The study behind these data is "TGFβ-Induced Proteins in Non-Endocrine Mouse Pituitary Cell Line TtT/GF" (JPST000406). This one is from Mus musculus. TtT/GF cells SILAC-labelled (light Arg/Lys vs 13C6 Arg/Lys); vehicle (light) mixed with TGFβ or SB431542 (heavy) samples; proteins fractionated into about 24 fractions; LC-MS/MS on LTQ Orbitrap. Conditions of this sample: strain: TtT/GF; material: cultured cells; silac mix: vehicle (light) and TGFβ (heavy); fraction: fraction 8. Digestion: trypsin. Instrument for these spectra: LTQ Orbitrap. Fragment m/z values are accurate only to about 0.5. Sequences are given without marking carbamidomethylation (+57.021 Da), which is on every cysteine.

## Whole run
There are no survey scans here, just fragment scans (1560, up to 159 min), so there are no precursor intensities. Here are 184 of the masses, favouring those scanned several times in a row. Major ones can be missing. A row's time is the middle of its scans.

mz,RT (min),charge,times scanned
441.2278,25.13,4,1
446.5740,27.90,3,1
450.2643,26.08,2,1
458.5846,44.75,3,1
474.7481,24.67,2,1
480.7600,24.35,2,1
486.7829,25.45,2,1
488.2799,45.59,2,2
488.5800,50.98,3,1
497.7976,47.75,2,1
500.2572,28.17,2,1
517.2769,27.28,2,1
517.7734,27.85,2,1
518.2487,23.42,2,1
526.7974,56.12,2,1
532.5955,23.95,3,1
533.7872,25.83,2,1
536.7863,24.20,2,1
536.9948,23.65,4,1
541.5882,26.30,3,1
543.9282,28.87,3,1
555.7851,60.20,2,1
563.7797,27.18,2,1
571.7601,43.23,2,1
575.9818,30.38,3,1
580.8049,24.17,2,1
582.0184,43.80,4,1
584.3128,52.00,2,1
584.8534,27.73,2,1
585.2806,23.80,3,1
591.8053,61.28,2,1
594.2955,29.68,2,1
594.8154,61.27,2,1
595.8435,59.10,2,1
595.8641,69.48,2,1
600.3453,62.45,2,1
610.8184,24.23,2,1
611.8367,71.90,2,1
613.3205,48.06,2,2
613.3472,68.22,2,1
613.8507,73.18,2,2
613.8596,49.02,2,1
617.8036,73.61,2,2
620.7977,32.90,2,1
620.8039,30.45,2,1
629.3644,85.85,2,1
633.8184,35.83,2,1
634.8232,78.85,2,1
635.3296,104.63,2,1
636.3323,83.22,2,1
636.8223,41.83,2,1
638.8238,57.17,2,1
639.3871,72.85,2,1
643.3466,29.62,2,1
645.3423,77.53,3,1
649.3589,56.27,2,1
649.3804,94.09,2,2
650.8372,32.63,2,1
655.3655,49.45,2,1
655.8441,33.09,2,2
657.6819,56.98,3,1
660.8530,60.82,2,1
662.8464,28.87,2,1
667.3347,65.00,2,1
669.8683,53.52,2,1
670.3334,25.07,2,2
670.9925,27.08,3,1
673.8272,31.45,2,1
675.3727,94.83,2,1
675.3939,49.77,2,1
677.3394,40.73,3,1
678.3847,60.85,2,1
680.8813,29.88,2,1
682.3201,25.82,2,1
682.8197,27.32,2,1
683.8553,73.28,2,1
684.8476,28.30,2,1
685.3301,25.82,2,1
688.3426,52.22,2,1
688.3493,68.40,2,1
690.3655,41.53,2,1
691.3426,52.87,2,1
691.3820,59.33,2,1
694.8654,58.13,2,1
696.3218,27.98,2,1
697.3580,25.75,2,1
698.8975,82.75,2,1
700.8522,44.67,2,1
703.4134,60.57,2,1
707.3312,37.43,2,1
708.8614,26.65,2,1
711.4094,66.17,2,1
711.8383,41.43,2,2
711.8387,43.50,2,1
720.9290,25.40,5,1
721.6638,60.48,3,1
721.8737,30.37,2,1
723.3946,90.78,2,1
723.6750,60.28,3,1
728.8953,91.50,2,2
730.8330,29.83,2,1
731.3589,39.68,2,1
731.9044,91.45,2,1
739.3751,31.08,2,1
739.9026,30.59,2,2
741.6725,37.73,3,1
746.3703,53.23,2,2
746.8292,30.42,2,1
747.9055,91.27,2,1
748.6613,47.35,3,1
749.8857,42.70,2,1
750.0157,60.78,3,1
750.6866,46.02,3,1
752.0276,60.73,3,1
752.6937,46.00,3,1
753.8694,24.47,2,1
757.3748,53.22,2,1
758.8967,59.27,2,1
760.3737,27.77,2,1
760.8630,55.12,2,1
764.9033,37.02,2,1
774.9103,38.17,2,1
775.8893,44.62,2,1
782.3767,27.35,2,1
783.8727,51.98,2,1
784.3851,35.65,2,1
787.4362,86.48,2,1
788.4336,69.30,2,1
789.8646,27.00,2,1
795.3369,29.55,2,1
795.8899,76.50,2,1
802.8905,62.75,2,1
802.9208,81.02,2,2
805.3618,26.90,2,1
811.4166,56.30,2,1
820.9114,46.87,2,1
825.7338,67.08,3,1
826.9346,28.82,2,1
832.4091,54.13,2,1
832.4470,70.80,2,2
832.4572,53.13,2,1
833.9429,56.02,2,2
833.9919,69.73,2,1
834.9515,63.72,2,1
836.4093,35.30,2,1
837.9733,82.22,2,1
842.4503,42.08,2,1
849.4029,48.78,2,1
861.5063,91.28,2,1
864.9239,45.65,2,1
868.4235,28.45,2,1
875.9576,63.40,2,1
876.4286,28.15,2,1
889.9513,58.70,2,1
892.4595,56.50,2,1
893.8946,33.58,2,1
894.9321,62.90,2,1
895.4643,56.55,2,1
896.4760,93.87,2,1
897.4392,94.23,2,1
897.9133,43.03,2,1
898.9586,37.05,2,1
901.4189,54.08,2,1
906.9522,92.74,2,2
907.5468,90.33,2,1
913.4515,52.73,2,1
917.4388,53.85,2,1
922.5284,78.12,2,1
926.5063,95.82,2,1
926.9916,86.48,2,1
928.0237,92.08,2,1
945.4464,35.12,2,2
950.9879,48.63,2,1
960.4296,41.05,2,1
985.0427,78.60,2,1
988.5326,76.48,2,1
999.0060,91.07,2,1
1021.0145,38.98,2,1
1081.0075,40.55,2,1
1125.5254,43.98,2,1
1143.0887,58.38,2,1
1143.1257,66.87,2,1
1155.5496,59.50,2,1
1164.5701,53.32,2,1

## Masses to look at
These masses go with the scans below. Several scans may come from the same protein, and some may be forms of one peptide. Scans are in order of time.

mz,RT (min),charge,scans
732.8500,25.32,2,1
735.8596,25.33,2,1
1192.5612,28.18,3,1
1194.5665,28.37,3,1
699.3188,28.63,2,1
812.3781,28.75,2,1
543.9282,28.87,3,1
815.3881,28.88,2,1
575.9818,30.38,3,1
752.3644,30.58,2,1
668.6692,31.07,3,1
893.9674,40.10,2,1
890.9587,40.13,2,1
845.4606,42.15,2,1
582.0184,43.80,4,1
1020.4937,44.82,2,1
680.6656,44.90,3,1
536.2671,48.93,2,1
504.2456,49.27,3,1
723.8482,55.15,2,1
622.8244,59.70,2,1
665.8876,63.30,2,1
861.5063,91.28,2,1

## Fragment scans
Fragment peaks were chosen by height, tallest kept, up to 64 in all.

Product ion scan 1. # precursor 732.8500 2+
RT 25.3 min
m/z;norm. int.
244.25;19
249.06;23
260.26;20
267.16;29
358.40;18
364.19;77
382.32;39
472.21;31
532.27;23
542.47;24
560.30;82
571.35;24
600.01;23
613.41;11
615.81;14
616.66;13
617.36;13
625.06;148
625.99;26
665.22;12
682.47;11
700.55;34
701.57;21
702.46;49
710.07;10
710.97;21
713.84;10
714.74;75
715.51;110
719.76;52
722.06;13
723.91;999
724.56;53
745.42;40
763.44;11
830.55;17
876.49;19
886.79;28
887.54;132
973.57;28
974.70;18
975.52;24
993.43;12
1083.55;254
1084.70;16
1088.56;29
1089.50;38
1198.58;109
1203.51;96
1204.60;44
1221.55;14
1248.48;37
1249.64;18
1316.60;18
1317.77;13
Peak identities:
p-H2O 2+	723.91
y10	1083.55
y8	887.54
y11	1198.58
b11-H2O	1203.51
b5-H2O	560.30
b3-H2O	364.19
y6	702.46
b7-H2O	745.42
b3	382.32
b10-H2O	1089.50
y4	472.21
b2	267.16
y10 2+	542.47
b9-H2O	975.52
y5	571.35
y11 2+	600.01
b2-H2O	249.06
y2	244.25
y10 M+1	1084.70
b11	1221.55
Candidate peptides:
- EHDPVGQMVNNPK [confident, 99%]
Source protein: Exportin-2 (Cse1l, Q9ERK4)

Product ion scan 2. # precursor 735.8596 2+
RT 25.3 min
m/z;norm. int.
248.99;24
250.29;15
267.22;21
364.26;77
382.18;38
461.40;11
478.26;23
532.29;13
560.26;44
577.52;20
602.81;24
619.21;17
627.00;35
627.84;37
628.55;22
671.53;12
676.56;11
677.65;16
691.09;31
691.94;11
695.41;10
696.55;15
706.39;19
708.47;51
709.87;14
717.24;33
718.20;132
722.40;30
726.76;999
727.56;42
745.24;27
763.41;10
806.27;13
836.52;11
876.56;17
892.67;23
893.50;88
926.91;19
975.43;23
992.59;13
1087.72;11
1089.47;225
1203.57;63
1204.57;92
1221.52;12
Against scan 1, the neutral mass is about 6.02 Da heavier. Recurring here: scan 1's b2 and b3. Moved by the same mass: scan 1's y4 to 478.26, y5 to 577.52, y6 to 708.47, y8 to 893.50.
Peak identities:
p-H2O 2+	726.76
y10 or b10-H2O	1089.47
y11 or b11-NH3	1204.57
y8	893.50
b11-H2O	1203.57
y6	708.47
b3	382.18
b7-H2O	745.24
b2-H2O	248.99
y4	478.26
b2	267.22
y5	577.52
b7	763.41
Candidate peptides:
- EHDPVGQMVNNPK[+6.0201] [confident, 99%]
Source protein: Exportin-2 (Cse1l, Q9ERK4)

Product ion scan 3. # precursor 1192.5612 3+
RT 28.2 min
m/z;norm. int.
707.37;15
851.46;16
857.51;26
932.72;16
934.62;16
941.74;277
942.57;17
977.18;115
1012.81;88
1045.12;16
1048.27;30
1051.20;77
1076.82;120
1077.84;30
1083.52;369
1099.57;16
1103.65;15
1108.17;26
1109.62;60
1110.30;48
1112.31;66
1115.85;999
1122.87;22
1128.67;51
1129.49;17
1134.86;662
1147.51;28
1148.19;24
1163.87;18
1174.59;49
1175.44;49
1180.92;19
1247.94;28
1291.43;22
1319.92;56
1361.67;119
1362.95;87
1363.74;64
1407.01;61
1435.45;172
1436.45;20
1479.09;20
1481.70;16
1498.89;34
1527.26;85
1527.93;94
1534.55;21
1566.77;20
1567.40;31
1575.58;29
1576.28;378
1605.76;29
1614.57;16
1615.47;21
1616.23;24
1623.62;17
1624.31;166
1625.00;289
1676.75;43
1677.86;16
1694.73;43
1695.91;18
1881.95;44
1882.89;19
Peak identities:
y37 3+	1115.85
y38 3+	1134.86
y36 3+	1083.52
y19 2+	941.74
y32 2+ or b34 2+	1435.45
y36 2+	1624.31
y23 2+	1076.82
y14	1361.67
y20 2+	977.18
y21 2+ or y34-H2O 3+	1012.81
y30 2+	1362.95
y34 2+	1527.26
y24 2+	1112.31
y31 2+	1407.01
y29 2+	1319.92
y19	1881.95
b21	1694.73
b21-H2O	1676.75
y15	1498.89
y22 2+	1048.27
y27 2+	1247.94
y17 2+	857.51
b26 2+	1108.17
y28 2+	1291.43
y35-H2O 2+	1566.77
y19 M+1	1882.89
b21 M+1	1695.91
b21-H2O M+1	1677.86
Candidate peptides:
- SSGPPPPSGSSGSEAAAGAAAPASQHPATGTGAVQTEAMK [confident, 99%]
Source protein: Caprin-1 (Caprin1, Q60865)

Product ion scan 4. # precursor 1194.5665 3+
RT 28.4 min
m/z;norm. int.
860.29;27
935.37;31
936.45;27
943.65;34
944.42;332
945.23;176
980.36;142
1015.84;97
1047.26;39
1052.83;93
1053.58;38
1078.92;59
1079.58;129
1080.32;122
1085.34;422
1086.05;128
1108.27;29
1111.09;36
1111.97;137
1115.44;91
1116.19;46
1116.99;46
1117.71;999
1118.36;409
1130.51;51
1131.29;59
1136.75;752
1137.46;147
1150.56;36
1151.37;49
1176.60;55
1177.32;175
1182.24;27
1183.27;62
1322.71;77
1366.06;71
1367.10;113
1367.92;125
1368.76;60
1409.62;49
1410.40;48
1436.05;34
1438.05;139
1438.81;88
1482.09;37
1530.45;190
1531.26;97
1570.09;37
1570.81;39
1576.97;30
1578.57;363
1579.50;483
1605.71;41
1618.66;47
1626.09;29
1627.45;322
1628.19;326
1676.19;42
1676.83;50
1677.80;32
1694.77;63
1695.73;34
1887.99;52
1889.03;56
Against scan 3, the neutral mass is about 6.02 Da heavier. Shared peaks include scan 3's b21 and b26 2+. Moved by the same mass, divided by the ion's charge: scan 3's y14 to 1367.92, y19 to 1887.99, y19 2+ to 944.42, y20 2+ to 980.36, y23 2+ to 1079.58.
Peak identities:
y37 3+	1117.71
y38 3+	1136.75
y36 3+	1085.34
y35 2+	1578.57
y19 2+	944.42
y36 2+	1627.45
y34 2+	1530.45
y26-H2O 2+	1177.32
y20 2+	980.36
y32 2+	1438.05
y23 2+	1079.58
y14	1367.92
y21 2+	1015.84
y35 3+	1052.83
y24 2+	1115.44
y29 2+	1322.71
y30 2+	1366.06
b21	1694.77
y14 M+1	1368.76
y19 M+1	1889.03
y19	1887.99
b21-H2O	1676.83
y31 2+	1409.62
y25 2+	1150.56
b21 M+1	1695.73
b21-H2O M+1	1677.80
b26 2+	1108.27
Candidate peptides:
- SSGPPPPSGSSGSEAAAGAAAPASQHPATGTGAVQTEAMK[+6.0201] [fairly confident, 90%]
Source protein: Caprin-1 (Caprin1, Q60865)

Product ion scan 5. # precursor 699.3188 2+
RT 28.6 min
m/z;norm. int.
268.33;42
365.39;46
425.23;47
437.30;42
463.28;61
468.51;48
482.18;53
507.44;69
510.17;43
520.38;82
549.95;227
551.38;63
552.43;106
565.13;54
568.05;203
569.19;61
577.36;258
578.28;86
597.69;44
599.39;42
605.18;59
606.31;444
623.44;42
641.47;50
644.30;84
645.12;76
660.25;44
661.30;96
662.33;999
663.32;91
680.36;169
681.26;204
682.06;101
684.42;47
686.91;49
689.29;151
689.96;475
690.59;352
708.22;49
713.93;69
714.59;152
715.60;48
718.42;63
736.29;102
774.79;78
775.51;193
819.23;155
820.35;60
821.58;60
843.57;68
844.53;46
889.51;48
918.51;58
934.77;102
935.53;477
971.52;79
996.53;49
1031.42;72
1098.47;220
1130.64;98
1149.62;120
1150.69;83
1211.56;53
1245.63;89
Peak identities:
y5	662.33
y7	935.53
p-H2O 2+	689.96
y9 2+	606.31
y8 2+	549.95
y8	1098.47
y6	775.51
b6	736.29
b9	1130.64
y5 M+1	663.32
b10	1245.63
y5-H2O	644.30
b6-H2O	718.42
b4	463.28
y7-NH3	918.51
y9	1211.56
y7 2+	468.51
b5	623.44
y2	268.33
Candidate peptides:
- GELYCLPCHDK[+6.0201] [confident, 99%]
Source protein: LIM and senescent cell antigen-like-containing domain protein 1 (Lims1, Q99JW4) (or a close relative)

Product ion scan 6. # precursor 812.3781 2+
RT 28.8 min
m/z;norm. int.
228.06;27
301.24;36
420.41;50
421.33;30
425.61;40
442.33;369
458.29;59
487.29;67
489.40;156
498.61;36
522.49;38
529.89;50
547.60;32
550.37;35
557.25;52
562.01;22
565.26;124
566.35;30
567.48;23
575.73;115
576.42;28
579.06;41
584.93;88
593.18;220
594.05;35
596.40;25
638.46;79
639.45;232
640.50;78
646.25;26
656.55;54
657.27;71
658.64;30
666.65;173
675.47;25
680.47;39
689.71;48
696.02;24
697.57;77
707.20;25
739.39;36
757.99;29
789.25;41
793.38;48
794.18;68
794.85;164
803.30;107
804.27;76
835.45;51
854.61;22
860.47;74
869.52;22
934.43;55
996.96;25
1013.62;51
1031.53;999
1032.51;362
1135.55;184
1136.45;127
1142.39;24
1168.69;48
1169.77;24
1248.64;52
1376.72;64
Peak identities:
y9	1031.53
y9 M+1	1032.51
b4	593.18
b9	1135.55
y11 2+	666.65
y4	489.40
b9 M+1	1136.45
a4	565.26
y10-H2O 2+	575.73
p-H2O 2+	803.30
y10 2+	584.93
b11	1376.72
y8	934.43
b10	1248.64
y7	835.45
y9-H2O	1013.62
y10	1168.69
b6	789.25
b4 M+1	594.05
y6	675.47
y10 M+1	1169.77
Candidate peptides:
- YEYHPVCADLQTK [confident, 99%]
Source protein: MICOS complex subunit Mic19 (Chchd3, Q9CRB9)

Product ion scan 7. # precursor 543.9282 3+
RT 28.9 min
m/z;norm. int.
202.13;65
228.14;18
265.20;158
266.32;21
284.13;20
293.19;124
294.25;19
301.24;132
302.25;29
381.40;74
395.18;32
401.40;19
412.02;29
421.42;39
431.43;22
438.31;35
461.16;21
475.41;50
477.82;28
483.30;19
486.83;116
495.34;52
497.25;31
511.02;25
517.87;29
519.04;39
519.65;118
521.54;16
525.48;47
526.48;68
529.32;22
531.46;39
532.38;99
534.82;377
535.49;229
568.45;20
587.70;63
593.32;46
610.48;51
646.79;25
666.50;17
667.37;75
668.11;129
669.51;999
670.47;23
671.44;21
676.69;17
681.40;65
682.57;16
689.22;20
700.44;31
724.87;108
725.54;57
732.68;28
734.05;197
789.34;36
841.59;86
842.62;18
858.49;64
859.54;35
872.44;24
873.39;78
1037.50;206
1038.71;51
Compared with scan 6, the neutral mass is about 6.02 Da heavier. Shared peaks include that scan's b6. Shifted by that mass, divided by the ion's charge: scan 6's y4 to 495.34, y6 to 681.40, y7 to 841.59, y9 to 1037.50, y11 2+ to 669.51.
Peak identities:
y11 2+	669.51
y9	1037.50
y12 2+	734.05
a2	265.20
b2	293.19
y9 2+	519.65
y12-H2O 2+	724.87
y7	841.59
y6	681.40
y4	495.34
y5	610.48
b7 2+	475.41
y7 2+	421.42
b6	789.34
b6 2+	395.18
b9 2+	568.45
y7 M+1	842.62
y6 M+1	682.57
Candidate peptides:
- YEYHPVCADLQTK[+6.0201] [confident, 99%]
Source protein: MICOS complex subunit Mic19 (Chchd3, Q9CRB9)

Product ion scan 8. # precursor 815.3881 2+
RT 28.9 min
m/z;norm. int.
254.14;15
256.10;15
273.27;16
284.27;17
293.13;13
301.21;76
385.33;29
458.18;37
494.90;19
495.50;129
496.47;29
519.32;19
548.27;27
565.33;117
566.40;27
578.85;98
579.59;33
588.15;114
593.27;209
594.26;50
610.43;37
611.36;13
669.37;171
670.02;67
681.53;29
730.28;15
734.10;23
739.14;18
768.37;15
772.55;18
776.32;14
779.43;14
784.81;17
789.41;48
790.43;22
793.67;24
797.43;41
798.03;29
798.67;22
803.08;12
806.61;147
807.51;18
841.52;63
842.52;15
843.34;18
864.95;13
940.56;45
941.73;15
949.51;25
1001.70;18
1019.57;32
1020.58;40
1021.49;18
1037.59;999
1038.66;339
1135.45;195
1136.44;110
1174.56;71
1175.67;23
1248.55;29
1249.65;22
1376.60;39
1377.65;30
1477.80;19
Same neutral mass as scan 7, in a different charge state and at about the same time. The peaks in common include that scan's b6, y4, y5, y6, y7, y9, y11 2+ and y12 2+.
Peak identities:
y9	1037.59
y9 M+1	1038.66
b4	593.27
b9	1135.45
y11 2+	669.37
p-H2O 2+	806.61
y4	495.50
a4	565.33
y10 2+	588.15
b9 M+1	1136.44
y10-H2O 2+	578.85
y10	1174.56
y7	841.52
b4 M+1	594.26
b6	789.41
y8	940.56
b11	1376.60
y5	610.43
y9-H2O	1019.57
b11 M+1	1377.65
y6	681.53
b10	1248.55
y4 M+1	496.47
b7	949.51
y10 M+1	1175.67
y12 2+	734.10
b10 M+1	1249.65
b6 M+1	790.43
y7 M+1	842.52
y8 M+1	941.73
b2	293.13
y5 M+1	611.36
Candidate peptides:
- YEYHPVCADLQTK[+6.0201] [confident, 99%]
Source protein: MICOS complex subunit Mic19 (Chchd3, Q9CRB9)

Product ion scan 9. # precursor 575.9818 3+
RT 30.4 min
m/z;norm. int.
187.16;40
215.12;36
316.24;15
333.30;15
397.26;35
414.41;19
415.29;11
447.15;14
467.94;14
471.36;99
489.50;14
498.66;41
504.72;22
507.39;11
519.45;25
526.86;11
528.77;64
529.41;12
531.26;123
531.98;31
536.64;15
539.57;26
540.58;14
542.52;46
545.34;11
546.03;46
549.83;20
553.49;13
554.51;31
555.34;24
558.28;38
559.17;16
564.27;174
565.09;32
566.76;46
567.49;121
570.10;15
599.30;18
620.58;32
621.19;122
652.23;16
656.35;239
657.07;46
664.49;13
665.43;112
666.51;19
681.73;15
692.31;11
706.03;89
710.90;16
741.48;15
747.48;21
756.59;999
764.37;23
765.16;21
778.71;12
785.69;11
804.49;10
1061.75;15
Peak identities:
y15 2+	756.59
y13 2+	656.35
y11 2+	564.27
b11 2+	531.26
y12 2+	621.19
y6	665.43
y9 2+	471.36
y14 2+	706.03
y10 2+	528.77
y16 3+	542.52
a2	187.16
b2	215.12
b4-H2O	397.26
b16-H2O 2+	764.37
y15 3+	504.72
y15-H2O 2+	747.48
y6 M+1	666.51
Candidate peptides:
- TITVALADGGR[+6.0201]PDNTGR[+6.0201] [confident, 99%]
Source protein: Alanine--tRNA ligase, cytoplasmic (Aars1, Q8BGQ7)

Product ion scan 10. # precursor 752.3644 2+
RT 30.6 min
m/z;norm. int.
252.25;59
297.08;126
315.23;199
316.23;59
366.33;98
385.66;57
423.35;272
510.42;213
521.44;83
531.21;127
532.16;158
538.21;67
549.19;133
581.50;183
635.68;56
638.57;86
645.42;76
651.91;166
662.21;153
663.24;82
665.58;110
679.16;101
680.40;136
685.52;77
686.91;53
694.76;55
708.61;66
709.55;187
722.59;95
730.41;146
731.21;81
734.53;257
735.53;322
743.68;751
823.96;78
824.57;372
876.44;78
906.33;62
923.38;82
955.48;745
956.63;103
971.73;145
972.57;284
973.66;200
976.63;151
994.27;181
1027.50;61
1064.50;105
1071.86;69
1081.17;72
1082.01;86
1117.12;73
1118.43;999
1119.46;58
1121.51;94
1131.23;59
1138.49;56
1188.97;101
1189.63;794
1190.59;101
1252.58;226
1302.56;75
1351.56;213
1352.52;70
Peak identities:
y10	1118.43
y11	1189.63
p-H2O 2+	743.68
y9	955.48
y8	824.57
y4	423.35
b12	1252.58
b13	1351.56
y5	510.42
b3	315.23
y7	709.55
y6	581.50
b9	994.27
y12 2+	651.91
b5-NH3	532.16
b6-H2O	662.21
b9-H2O	976.63
b6	680.40
b5	549.19
b5-H2O	531.21
b3-H2O	297.08
b10-NH3	1064.50
y9 M+1	956.63
y11 M+1	1190.59
y3	366.33
b11-NH3	1121.51
a5	521.44
b8	923.38
y12	1302.56
b13 M+1	1352.52
b8-NH3	906.33
y2	252.25
y10 M+1	1119.46
b11	1138.49
Candidate peptides:
- NSIAYMDQASGNVK[+6.0201] [confident, 99%]
Source protein: Collagen alpha-1(III) chain (Col3a1, P08121)

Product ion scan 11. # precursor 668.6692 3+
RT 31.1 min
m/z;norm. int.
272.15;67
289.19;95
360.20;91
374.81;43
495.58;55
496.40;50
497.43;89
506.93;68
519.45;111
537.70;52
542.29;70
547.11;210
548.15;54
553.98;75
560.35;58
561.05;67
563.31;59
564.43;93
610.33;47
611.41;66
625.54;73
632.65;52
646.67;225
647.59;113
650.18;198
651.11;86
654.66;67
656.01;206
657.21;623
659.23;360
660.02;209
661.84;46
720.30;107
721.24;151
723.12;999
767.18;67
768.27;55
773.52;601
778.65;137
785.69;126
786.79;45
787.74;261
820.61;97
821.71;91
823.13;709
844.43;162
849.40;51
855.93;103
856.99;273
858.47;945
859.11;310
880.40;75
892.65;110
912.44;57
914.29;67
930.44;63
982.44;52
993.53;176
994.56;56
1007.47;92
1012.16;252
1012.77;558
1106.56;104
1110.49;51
Peak identities:
y13 2+	723.12
y16 2+	858.47
y15 2+	823.13
b6	657.21
y14 2+	787.74
y9	993.53
y14-H2O 2+	778.65
y8	892.65
y10	1106.56
b16 2+	855.93
b2	289.19
b3	360.20
y9 2+ or b9-H2O 2+	497.43
y10 2+	553.98
b8-H2O	880.40
b5-H2O	542.29
b2-NH3	272.15
y5	611.41
b5	560.35
b17 2+	912.44
y6 2+	374.81
Candidate peptides:
- CQAAEPQIITGSHDTTIR[+6.0201] [confident, 99%]
Source protein: Pleiotropic regulator 1 (Plrg1, Q922V4)

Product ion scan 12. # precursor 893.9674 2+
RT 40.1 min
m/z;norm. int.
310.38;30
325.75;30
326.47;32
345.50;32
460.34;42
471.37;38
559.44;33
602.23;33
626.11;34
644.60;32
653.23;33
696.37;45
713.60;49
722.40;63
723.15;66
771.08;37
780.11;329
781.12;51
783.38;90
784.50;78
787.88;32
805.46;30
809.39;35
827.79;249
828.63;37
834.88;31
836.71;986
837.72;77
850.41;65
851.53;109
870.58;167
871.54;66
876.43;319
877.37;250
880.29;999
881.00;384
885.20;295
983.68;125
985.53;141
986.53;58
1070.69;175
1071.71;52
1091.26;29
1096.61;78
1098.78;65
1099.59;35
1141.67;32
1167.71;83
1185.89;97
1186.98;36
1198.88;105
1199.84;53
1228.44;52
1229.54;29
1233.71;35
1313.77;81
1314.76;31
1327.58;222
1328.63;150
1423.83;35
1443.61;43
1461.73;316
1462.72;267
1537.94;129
Peak identities:
b17 2+	836.71
y16 2+ or b16 2+	780.11
b15	1461.73
p-H2O 2+	885.20
b15 M+1	1462.72
b14	1327.58
b14 M+1	1328.63
y9	985.53
y11-H2O	1167.71
y13	1313.77
y9 M+1	986.53
b13	1228.44
y6	696.37
y4	460.34
b7	602.23
y5	559.44
y13 M+1	1314.76
b13 M+1	1229.54
Candidate peptides:
- LDSSAGASLSSDHVK[+6.0201]PLP [confident, 99%]
Source protein: Pyrroline-5-carboxylate reductase 1, mitochondrial (Pycr1, Q922W5)

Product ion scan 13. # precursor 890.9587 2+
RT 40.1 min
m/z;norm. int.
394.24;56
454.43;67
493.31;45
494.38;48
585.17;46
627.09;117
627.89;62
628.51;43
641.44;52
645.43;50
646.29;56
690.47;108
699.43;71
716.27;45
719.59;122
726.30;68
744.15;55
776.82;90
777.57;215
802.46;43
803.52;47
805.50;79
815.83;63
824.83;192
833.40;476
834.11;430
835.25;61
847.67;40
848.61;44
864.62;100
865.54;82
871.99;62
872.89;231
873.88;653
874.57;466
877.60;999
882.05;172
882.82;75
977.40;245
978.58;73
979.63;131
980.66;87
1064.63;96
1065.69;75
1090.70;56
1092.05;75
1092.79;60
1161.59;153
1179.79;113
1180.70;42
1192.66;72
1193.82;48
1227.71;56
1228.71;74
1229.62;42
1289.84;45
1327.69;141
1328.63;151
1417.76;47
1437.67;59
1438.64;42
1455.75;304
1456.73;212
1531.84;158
Compared with scan 12, this peptide measures about 6.02 Da lighter. Shared peaks include scan 12's b13 and b14. Moved by the same mass, divided by the ion's charge: that scan's b15 to 1455.75, b17 2+ to 833.40, y4 to 454.43, y6 to 690.47, y9 to 979.63.
Peak identities:
b17 2+	833.40
y8-H2O	874.57
b15	1455.75
b15 M+1	1456.73
p-H2O 2+	882.05
y11-H2O	1161.59
b14	1327.69
y9	979.63
b15-H2O 2+	719.59
y11	1179.79
y6	690.47
y16 2+ or b16 2+	776.82
y9 M+1	980.66
y7	805.50
b13	1228.71
y4	454.43
y10	1092.79
b15-H2O	1437.67
y13-H2O	1289.84
b9	802.46
b13 M+1	1229.62
y11 M+1	1180.70
b15-H2O M+1	1438.64
Candidate peptides:
- LDSSAGASLSSDHVKPLP [confident, 99%]
Source protein: Pyrroline-5-carboxylate reductase 1, mitochondrial (Pycr1, Q922W5)

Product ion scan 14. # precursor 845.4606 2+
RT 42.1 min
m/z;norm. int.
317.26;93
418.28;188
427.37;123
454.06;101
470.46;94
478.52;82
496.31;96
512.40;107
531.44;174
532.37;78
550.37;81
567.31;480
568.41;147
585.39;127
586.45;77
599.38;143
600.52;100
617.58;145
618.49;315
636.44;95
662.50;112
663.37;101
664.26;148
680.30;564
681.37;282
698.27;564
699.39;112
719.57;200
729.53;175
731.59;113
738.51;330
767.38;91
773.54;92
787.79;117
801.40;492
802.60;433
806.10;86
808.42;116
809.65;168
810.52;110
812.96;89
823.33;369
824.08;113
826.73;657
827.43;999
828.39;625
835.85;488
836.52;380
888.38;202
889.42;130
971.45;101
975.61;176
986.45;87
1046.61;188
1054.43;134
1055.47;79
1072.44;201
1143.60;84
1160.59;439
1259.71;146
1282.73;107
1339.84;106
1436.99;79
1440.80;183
Peak identities:
y11	1160.59
p-H2O 2+	836.52
y6	618.49
b10	1072.44
y7	719.57
y10	1046.61
b14	1440.80
y9	975.61
y12	1259.71
b5-H2O	512.40
b12	1282.73
b13	1339.84
b9	971.45
Candidate peptides:
- SETLVNAQQTPLGTPK[+6.0201] [confident, 99%]
Source protein: Paralemmin-1 (Palm, Q9Z0P4)

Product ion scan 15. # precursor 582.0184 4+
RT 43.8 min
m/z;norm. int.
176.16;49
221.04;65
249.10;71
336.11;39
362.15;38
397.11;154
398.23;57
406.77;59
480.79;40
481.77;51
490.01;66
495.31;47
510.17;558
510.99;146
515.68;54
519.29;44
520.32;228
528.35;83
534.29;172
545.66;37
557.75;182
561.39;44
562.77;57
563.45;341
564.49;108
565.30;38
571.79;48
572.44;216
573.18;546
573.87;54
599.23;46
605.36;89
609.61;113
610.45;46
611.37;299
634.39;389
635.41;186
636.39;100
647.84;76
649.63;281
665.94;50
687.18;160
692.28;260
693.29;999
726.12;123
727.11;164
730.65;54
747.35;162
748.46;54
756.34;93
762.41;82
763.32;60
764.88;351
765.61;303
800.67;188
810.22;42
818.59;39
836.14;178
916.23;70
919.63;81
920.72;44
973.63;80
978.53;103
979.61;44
Peak identities:
y17 3+	693.29
y12 3+	510.17
y12 2+	764.88
y16 3+	649.63
y13 2+	800.67
y14 3+	557.75
y14 2+	836.14
y13 3+	534.29
b6	726.12
y9 2+	609.61
y16 2+	973.63
b2	249.10
y15 2+	916.23
a2	221.04
y10 2+	665.94
b4	495.31
y4	561.39
b3-H2O	362.15
Candidate peptides:
- FTMDCAAPTIHVYEQHENR[+6.0201] [confident, 99%]
Source protein: ER membrane protein complex subunit 8 (Emc8, O70378)

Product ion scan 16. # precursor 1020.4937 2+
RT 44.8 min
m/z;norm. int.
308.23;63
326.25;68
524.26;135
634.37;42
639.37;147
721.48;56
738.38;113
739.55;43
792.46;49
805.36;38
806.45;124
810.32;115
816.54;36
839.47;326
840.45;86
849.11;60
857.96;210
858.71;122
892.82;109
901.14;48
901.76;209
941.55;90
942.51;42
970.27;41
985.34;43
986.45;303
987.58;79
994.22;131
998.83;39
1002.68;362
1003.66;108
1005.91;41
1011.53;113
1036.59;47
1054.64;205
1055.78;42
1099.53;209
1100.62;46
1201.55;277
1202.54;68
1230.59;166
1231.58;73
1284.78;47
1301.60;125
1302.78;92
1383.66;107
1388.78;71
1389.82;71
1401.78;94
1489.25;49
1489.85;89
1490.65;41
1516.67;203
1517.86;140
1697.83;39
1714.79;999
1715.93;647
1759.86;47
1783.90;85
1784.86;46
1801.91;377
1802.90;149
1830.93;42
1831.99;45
Peak identities:
y16	1714.79
y16 M+1	1715.93
y17	1801.91
y8	839.47
y9	986.45
b11	1201.55
y16 2+	857.96
y17 2+	901.76
y10	1099.53
b10	1054.64
b14	1516.67
y11	1230.59
y17 M+1	1802.90
y6	639.37
b14 M+1	1517.86
y5	524.26
y12	1301.60
b8	810.32
p-H2O 2+	1011.53
y7	738.38
b13-H2O	1383.66
b13	1401.78
y12 M+1	1302.78
b9	941.55
y14	1489.85
y8 M+1	840.45
y17-H2O	1783.90
y9 M+1	987.58
y11 M+1	1231.58
y13 M+1	1389.82
y13	1388.78
b3	326.25
b11 M+1	1202.54
b3-H2O	308.23
b8-H2O	792.46
b10-H2O	1036.59
b16	1759.86
y10 M+1	1100.62
b17 M+1	1831.99
y7 M+1	739.55
b6-H2O	634.37
b17	1830.93
b10 M+1	1055.78
b9 M+1	942.51
y14 M+1	1490.65
y16-NH3	1697.83
Candidate peptides:
- THSPQTSAMLFTVDNEAGK[+6.0201] [confident, 99%]
Source protein: Alanine--tRNA ligase, cytoplasmic (Aars1, Q8BGQ7)

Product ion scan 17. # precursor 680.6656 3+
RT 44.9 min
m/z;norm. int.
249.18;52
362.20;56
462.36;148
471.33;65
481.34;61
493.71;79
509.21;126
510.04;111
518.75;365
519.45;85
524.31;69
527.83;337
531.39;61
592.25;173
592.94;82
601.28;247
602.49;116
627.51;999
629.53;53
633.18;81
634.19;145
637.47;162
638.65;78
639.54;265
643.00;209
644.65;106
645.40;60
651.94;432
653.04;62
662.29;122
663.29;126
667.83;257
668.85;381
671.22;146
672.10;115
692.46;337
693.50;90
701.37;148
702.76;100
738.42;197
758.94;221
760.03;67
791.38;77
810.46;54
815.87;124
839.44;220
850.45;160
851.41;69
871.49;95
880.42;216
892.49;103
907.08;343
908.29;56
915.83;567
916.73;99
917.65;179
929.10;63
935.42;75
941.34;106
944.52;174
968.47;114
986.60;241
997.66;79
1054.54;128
Same neutral mass as scan 16, in a different charge state and at about the same time. Shared peaks include scan 16's b8, b9, b10, y5, y6, y7, y8 and y9.
Peak identities:
b17 2+	915.83
b10-H2O 2+	518.75
b17-H2O 2+	907.08
b10 2+	527.83
b13-H2O 2+	692.46
y6	639.54
b11 2+	601.28
y9	986.60
b14 2+	758.94
y8	839.44
b16 2+	880.42
y7	738.42
b18 2+	944.52
b9-H2O 2+	462.36
b13 2+	701.37
b10	1054.54
b15 2+	815.87
b9	941.34
b16-H2O 2+	871.49
y9 2+	493.71
b18-H2O 2+	935.42
y5	524.31
b9 2+	471.33
b8	810.46
Candidate peptides:
- THSPQTSAMLFTVDNEAGK[+6.0201] [confident, 99%]
Source protein: Alanine--tRNA ligase, cytoplasmic (Aars1, Q8BGQ7)

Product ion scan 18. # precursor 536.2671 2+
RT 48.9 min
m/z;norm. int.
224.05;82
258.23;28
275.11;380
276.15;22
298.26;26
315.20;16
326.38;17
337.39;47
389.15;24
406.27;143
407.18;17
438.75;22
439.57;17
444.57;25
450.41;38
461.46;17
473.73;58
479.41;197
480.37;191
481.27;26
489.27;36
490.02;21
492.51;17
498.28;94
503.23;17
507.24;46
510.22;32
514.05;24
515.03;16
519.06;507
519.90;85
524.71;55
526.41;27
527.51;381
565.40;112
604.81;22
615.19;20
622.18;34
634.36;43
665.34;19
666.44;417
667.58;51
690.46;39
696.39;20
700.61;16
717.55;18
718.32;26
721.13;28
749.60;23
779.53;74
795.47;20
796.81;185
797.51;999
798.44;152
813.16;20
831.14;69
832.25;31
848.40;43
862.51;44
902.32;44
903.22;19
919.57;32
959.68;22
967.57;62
Peak identities:
y7	797.51
y6	666.44
p-H2O 2+	527.51
b2	275.11
y8 2+	479.41
y7 M+1	798.44
b3	406.27
y5	565.40
y2	224.05
y7-H2O	779.53
y6 M+1	667.58
y3	337.39
b4	507.24
b8-NH3	902.32
b7	848.40
y4	450.41
b4-H2O	489.27
b5	622.18
b8	919.57
b2-NH3	258.23
b6-NH3	718.32
b3-NH3	389.15
b8-NH3 M+1	903.22
b3 M+1	407.18
Candidate peptides:
- NCMTDLLAK[+6.0201] [confident, 99%]
Source protein: Receptor expression-enhancing protein 5 (Reep5, Q60870)

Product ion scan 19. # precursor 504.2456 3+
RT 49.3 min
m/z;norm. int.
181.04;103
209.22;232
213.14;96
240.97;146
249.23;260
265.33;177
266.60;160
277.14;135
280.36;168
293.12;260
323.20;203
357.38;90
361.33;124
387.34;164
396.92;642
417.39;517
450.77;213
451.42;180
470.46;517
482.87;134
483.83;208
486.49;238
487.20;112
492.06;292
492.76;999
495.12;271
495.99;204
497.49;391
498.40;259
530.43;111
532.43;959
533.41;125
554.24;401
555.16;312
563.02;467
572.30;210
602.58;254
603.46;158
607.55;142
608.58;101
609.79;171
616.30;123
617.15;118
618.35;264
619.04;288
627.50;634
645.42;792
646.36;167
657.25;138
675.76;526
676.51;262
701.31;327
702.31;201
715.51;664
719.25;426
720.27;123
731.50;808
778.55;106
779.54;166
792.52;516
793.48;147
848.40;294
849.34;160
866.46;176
Peak identities:
y4	532.43
y5	645.42
y6 2+	396.92
y10 2+	627.50
y11 2+	675.76
y3	417.39
y7 2+	470.46
y6	792.52
y9 2+	563.02
b6	719.25
b5	572.30
b7	866.46
y2	280.36
y5 M+1	646.36
b3	387.34
y6 M+1	793.48
y4 M+1	533.41
b6 M+1	720.27
b10 2+	616.30
y1	181.04
Candidate peptides:
- CPENAFFLDHVR[+6.0201] [confident, 99%]
Source protein: Unconventional myosin-Ic (Myo1c, Q9WTI7)

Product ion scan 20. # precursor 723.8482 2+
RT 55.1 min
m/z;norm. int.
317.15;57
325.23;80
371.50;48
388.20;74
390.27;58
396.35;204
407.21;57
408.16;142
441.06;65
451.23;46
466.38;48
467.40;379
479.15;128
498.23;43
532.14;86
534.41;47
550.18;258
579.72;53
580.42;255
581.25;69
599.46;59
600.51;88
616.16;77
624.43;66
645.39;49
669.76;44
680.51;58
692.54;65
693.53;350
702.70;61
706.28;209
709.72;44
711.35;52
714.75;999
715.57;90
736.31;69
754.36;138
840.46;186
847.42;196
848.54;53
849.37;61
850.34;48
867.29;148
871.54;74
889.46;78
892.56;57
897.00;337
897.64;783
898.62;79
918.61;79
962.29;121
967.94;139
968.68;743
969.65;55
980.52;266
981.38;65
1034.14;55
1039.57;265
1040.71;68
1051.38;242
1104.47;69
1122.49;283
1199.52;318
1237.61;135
Peak identities:
p-H2O 2+	714.75
y9	897.64
y10	968.68
y5	467.40
y7	693.53
y12	1199.52
b11	1122.49
b9	980.52
y11	1039.57
b5	550.18
y6	580.42
b10	1051.38
y4	396.35
y8	840.46
b8	867.29
b3	408.16
b7	754.36
b12	1237.61
b4	479.15
b9-H2O	962.29
y12 2+	600.51
b5-H2O	532.14
y3	325.23
y9 M+1	898.62
b11-H2O	1104.47
y6 M+1	581.25
b7-H2O	736.31
y11 M+1	1040.71
b9 M+1	981.38
b8-H2O	849.37
b3-H2O	390.27
y10 M+1	969.65
a4	451.23
Candidate peptides:
- CSCAAGFLLAADGK[+6.0201] [confident, 99%]
Source protein: Fibulin-2 (Fbln2, P37889)

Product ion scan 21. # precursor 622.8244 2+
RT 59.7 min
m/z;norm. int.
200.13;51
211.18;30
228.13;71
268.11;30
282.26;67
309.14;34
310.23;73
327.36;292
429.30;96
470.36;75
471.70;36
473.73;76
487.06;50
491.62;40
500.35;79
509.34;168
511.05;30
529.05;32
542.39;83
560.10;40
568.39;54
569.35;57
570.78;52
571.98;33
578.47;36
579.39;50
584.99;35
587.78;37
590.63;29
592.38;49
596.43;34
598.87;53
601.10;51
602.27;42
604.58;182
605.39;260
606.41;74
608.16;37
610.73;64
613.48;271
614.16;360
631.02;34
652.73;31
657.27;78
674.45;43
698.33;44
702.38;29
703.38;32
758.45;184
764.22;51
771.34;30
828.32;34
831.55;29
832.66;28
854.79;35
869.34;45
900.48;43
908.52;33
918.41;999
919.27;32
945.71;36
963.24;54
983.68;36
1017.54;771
Peak identities:
y7	918.41
y8	1017.54
p-H2O 2+	614.16
b3	327.36
y6	758.45
y8 2+	509.34
y3	429.30
y4	542.39
b3-NH3	310.23
b2	228.13
y2	282.26
a2	200.13
y7-H2O	900.48
b3-H2O	309.14
y7 M+1	919.27
b6	703.38
b2-NH3	211.18
Candidate peptides:
- NLVCTDLFTR[+6.0201] [confident, 99%]
Source protein: Probable ATP-dependent RNA helicase DDX6 (Ddx6, P54823)

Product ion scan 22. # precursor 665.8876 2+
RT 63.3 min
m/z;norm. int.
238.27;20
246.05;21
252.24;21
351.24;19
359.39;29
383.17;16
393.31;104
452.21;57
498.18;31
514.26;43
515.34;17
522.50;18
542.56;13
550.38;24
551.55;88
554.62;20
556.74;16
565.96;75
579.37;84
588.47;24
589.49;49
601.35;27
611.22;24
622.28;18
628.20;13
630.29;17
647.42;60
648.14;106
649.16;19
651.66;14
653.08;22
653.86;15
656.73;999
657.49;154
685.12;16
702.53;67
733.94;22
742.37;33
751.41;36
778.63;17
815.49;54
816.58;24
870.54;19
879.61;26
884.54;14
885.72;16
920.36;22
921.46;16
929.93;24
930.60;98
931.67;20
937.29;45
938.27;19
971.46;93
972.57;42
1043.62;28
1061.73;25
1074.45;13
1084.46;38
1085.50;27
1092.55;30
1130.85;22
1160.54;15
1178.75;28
Peak identities:
p-H2O 2+	656.73
y8	930.60
y10 2+	565.96
y6	702.53
y4	452.21
y7	815.49
y5	589.49
b7	742.37
b5-H2O	498.18
y9	1043.62
b11	1178.75
b8	879.61
b6-H2O	611.22
y7 M+1	816.58
y10	1130.85
y2	252.24
y8 M+1	931.67
Candidate peptides:
- EASIDILHSIVK[+6.0201] [confident, 99%]
Source protein: 26S proteasome non-ATPase regulatory subunit 11 (Psmd11, Q8BG32)

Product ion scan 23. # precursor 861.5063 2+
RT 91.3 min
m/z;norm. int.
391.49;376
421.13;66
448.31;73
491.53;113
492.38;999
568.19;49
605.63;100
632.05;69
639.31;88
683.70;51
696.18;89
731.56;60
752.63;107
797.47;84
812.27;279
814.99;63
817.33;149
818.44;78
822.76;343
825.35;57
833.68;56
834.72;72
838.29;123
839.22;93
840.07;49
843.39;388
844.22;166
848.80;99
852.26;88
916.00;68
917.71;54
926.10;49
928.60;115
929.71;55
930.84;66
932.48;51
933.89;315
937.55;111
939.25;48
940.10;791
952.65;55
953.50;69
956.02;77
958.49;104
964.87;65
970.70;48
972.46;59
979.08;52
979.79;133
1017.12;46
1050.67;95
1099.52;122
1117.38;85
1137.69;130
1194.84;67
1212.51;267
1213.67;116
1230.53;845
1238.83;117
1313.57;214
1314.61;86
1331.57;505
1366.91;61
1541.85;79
Peak identities:
y4	492.38
b11	1230.53
b12	1331.57
y3	391.49
y8	979.79
y10	1137.69
b10-H2O	1099.52
y11	1238.83
y6	752.63
y5	605.63
y9	1050.67
y14 2+	797.47
b14	1541.85
b9-NH3	953.50
y12	1366.91
y13-H2O 2+	731.56
b9-H2O	952.65
b9	970.70
Candidate peptides:
- ELIQTSALNFLTPLR[+6.0201] [fairly confident, 90%]
Source protein: Endophilin-B1 (Sh3glb1, Q9JK48)

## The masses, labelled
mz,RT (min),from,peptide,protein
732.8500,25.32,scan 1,EHDPVGQMVNNPK,Cse1l
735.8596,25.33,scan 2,EHDPVGQMVNNPK[+6.0201],Cse1l
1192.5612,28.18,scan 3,SSGPPPPSGSSGSEAAAGAAAPASQHPATGTGAVQTEAMK,Caprin1
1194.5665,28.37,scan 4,SSGPPPPSGSSGSEAAAGAAAPASQHPATGTGAVQTEAMK[+6.0201],Caprin1
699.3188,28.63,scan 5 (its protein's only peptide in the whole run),GELYCLPCHDK[+6.0201],Lims1 (or a close relative) (rests on one peptide)
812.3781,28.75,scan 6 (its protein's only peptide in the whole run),YEYHPVCADLQTK,Chchd3 (rests on one peptide)
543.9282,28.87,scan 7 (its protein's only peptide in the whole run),YEYHPVCADLQTK[+6.0201],Chchd3 (rests on one peptide)
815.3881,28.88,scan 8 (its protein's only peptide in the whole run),YEYHPVCADLQTK[+6.0201],Chchd3 (rests on one peptide)
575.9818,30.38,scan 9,TITVALADGGR[+6.0201]PDNTGR[+6.0201],Aars1
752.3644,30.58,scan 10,NSIAYMDQASGNVK[+6.0201],Col3a1
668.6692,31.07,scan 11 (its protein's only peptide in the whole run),CQAAEPQIITGSHDTTIR[+6.0201],Plrg1 (rests on one peptide)
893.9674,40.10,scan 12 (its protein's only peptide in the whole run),LDSSAGASLSSDHVK[+6.0201]PLP,Pycr1 (rests on one peptide)
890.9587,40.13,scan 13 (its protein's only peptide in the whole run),LDSSAGASLSSDHVKPLP,Pycr1 (rests on one peptide)
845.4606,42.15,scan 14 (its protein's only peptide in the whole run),SETLVNAQQTPLGTPK[+6.0201],Palm (rests on one peptide)
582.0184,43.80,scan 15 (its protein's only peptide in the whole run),FTMDCAAPTIHVYEQHENR[+6.0201],Emc8 (rests on one peptide)
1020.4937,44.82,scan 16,THSPQTSAMLFTVDNEAGK[+6.0201],Aars1
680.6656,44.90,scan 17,THSPQTSAMLFTVDNEAGK[+6.0201],Aars1
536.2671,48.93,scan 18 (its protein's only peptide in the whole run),NCMTDLLAK[+6.0201],Reep5 (rests on one peptide)
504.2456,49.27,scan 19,CPENAFFLDHVR[+6.0201],Myo1c
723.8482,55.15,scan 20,CSCAAGFLLAADGK[+6.0201],Fbln2
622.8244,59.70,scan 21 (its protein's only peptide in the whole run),NLVCTDLFTR[+6.0201],Ddx6 (rests on one peptide)
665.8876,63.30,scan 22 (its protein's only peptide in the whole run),EASIDILHSIVK[+6.0201],Psmd11 (rests on one peptide)
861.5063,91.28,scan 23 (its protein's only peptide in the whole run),ELIQTSALNFLTPLR[+6.0201],Sh3glb1 (rests on one peptide)

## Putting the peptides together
- Scans 9, 16 and 17: 2 peptides of Alanine--tRNA ligase, cytoplasmic (Aars1, Q8BGQ7). These scans cover residues 304-320 and 880-898 of its 968 residues.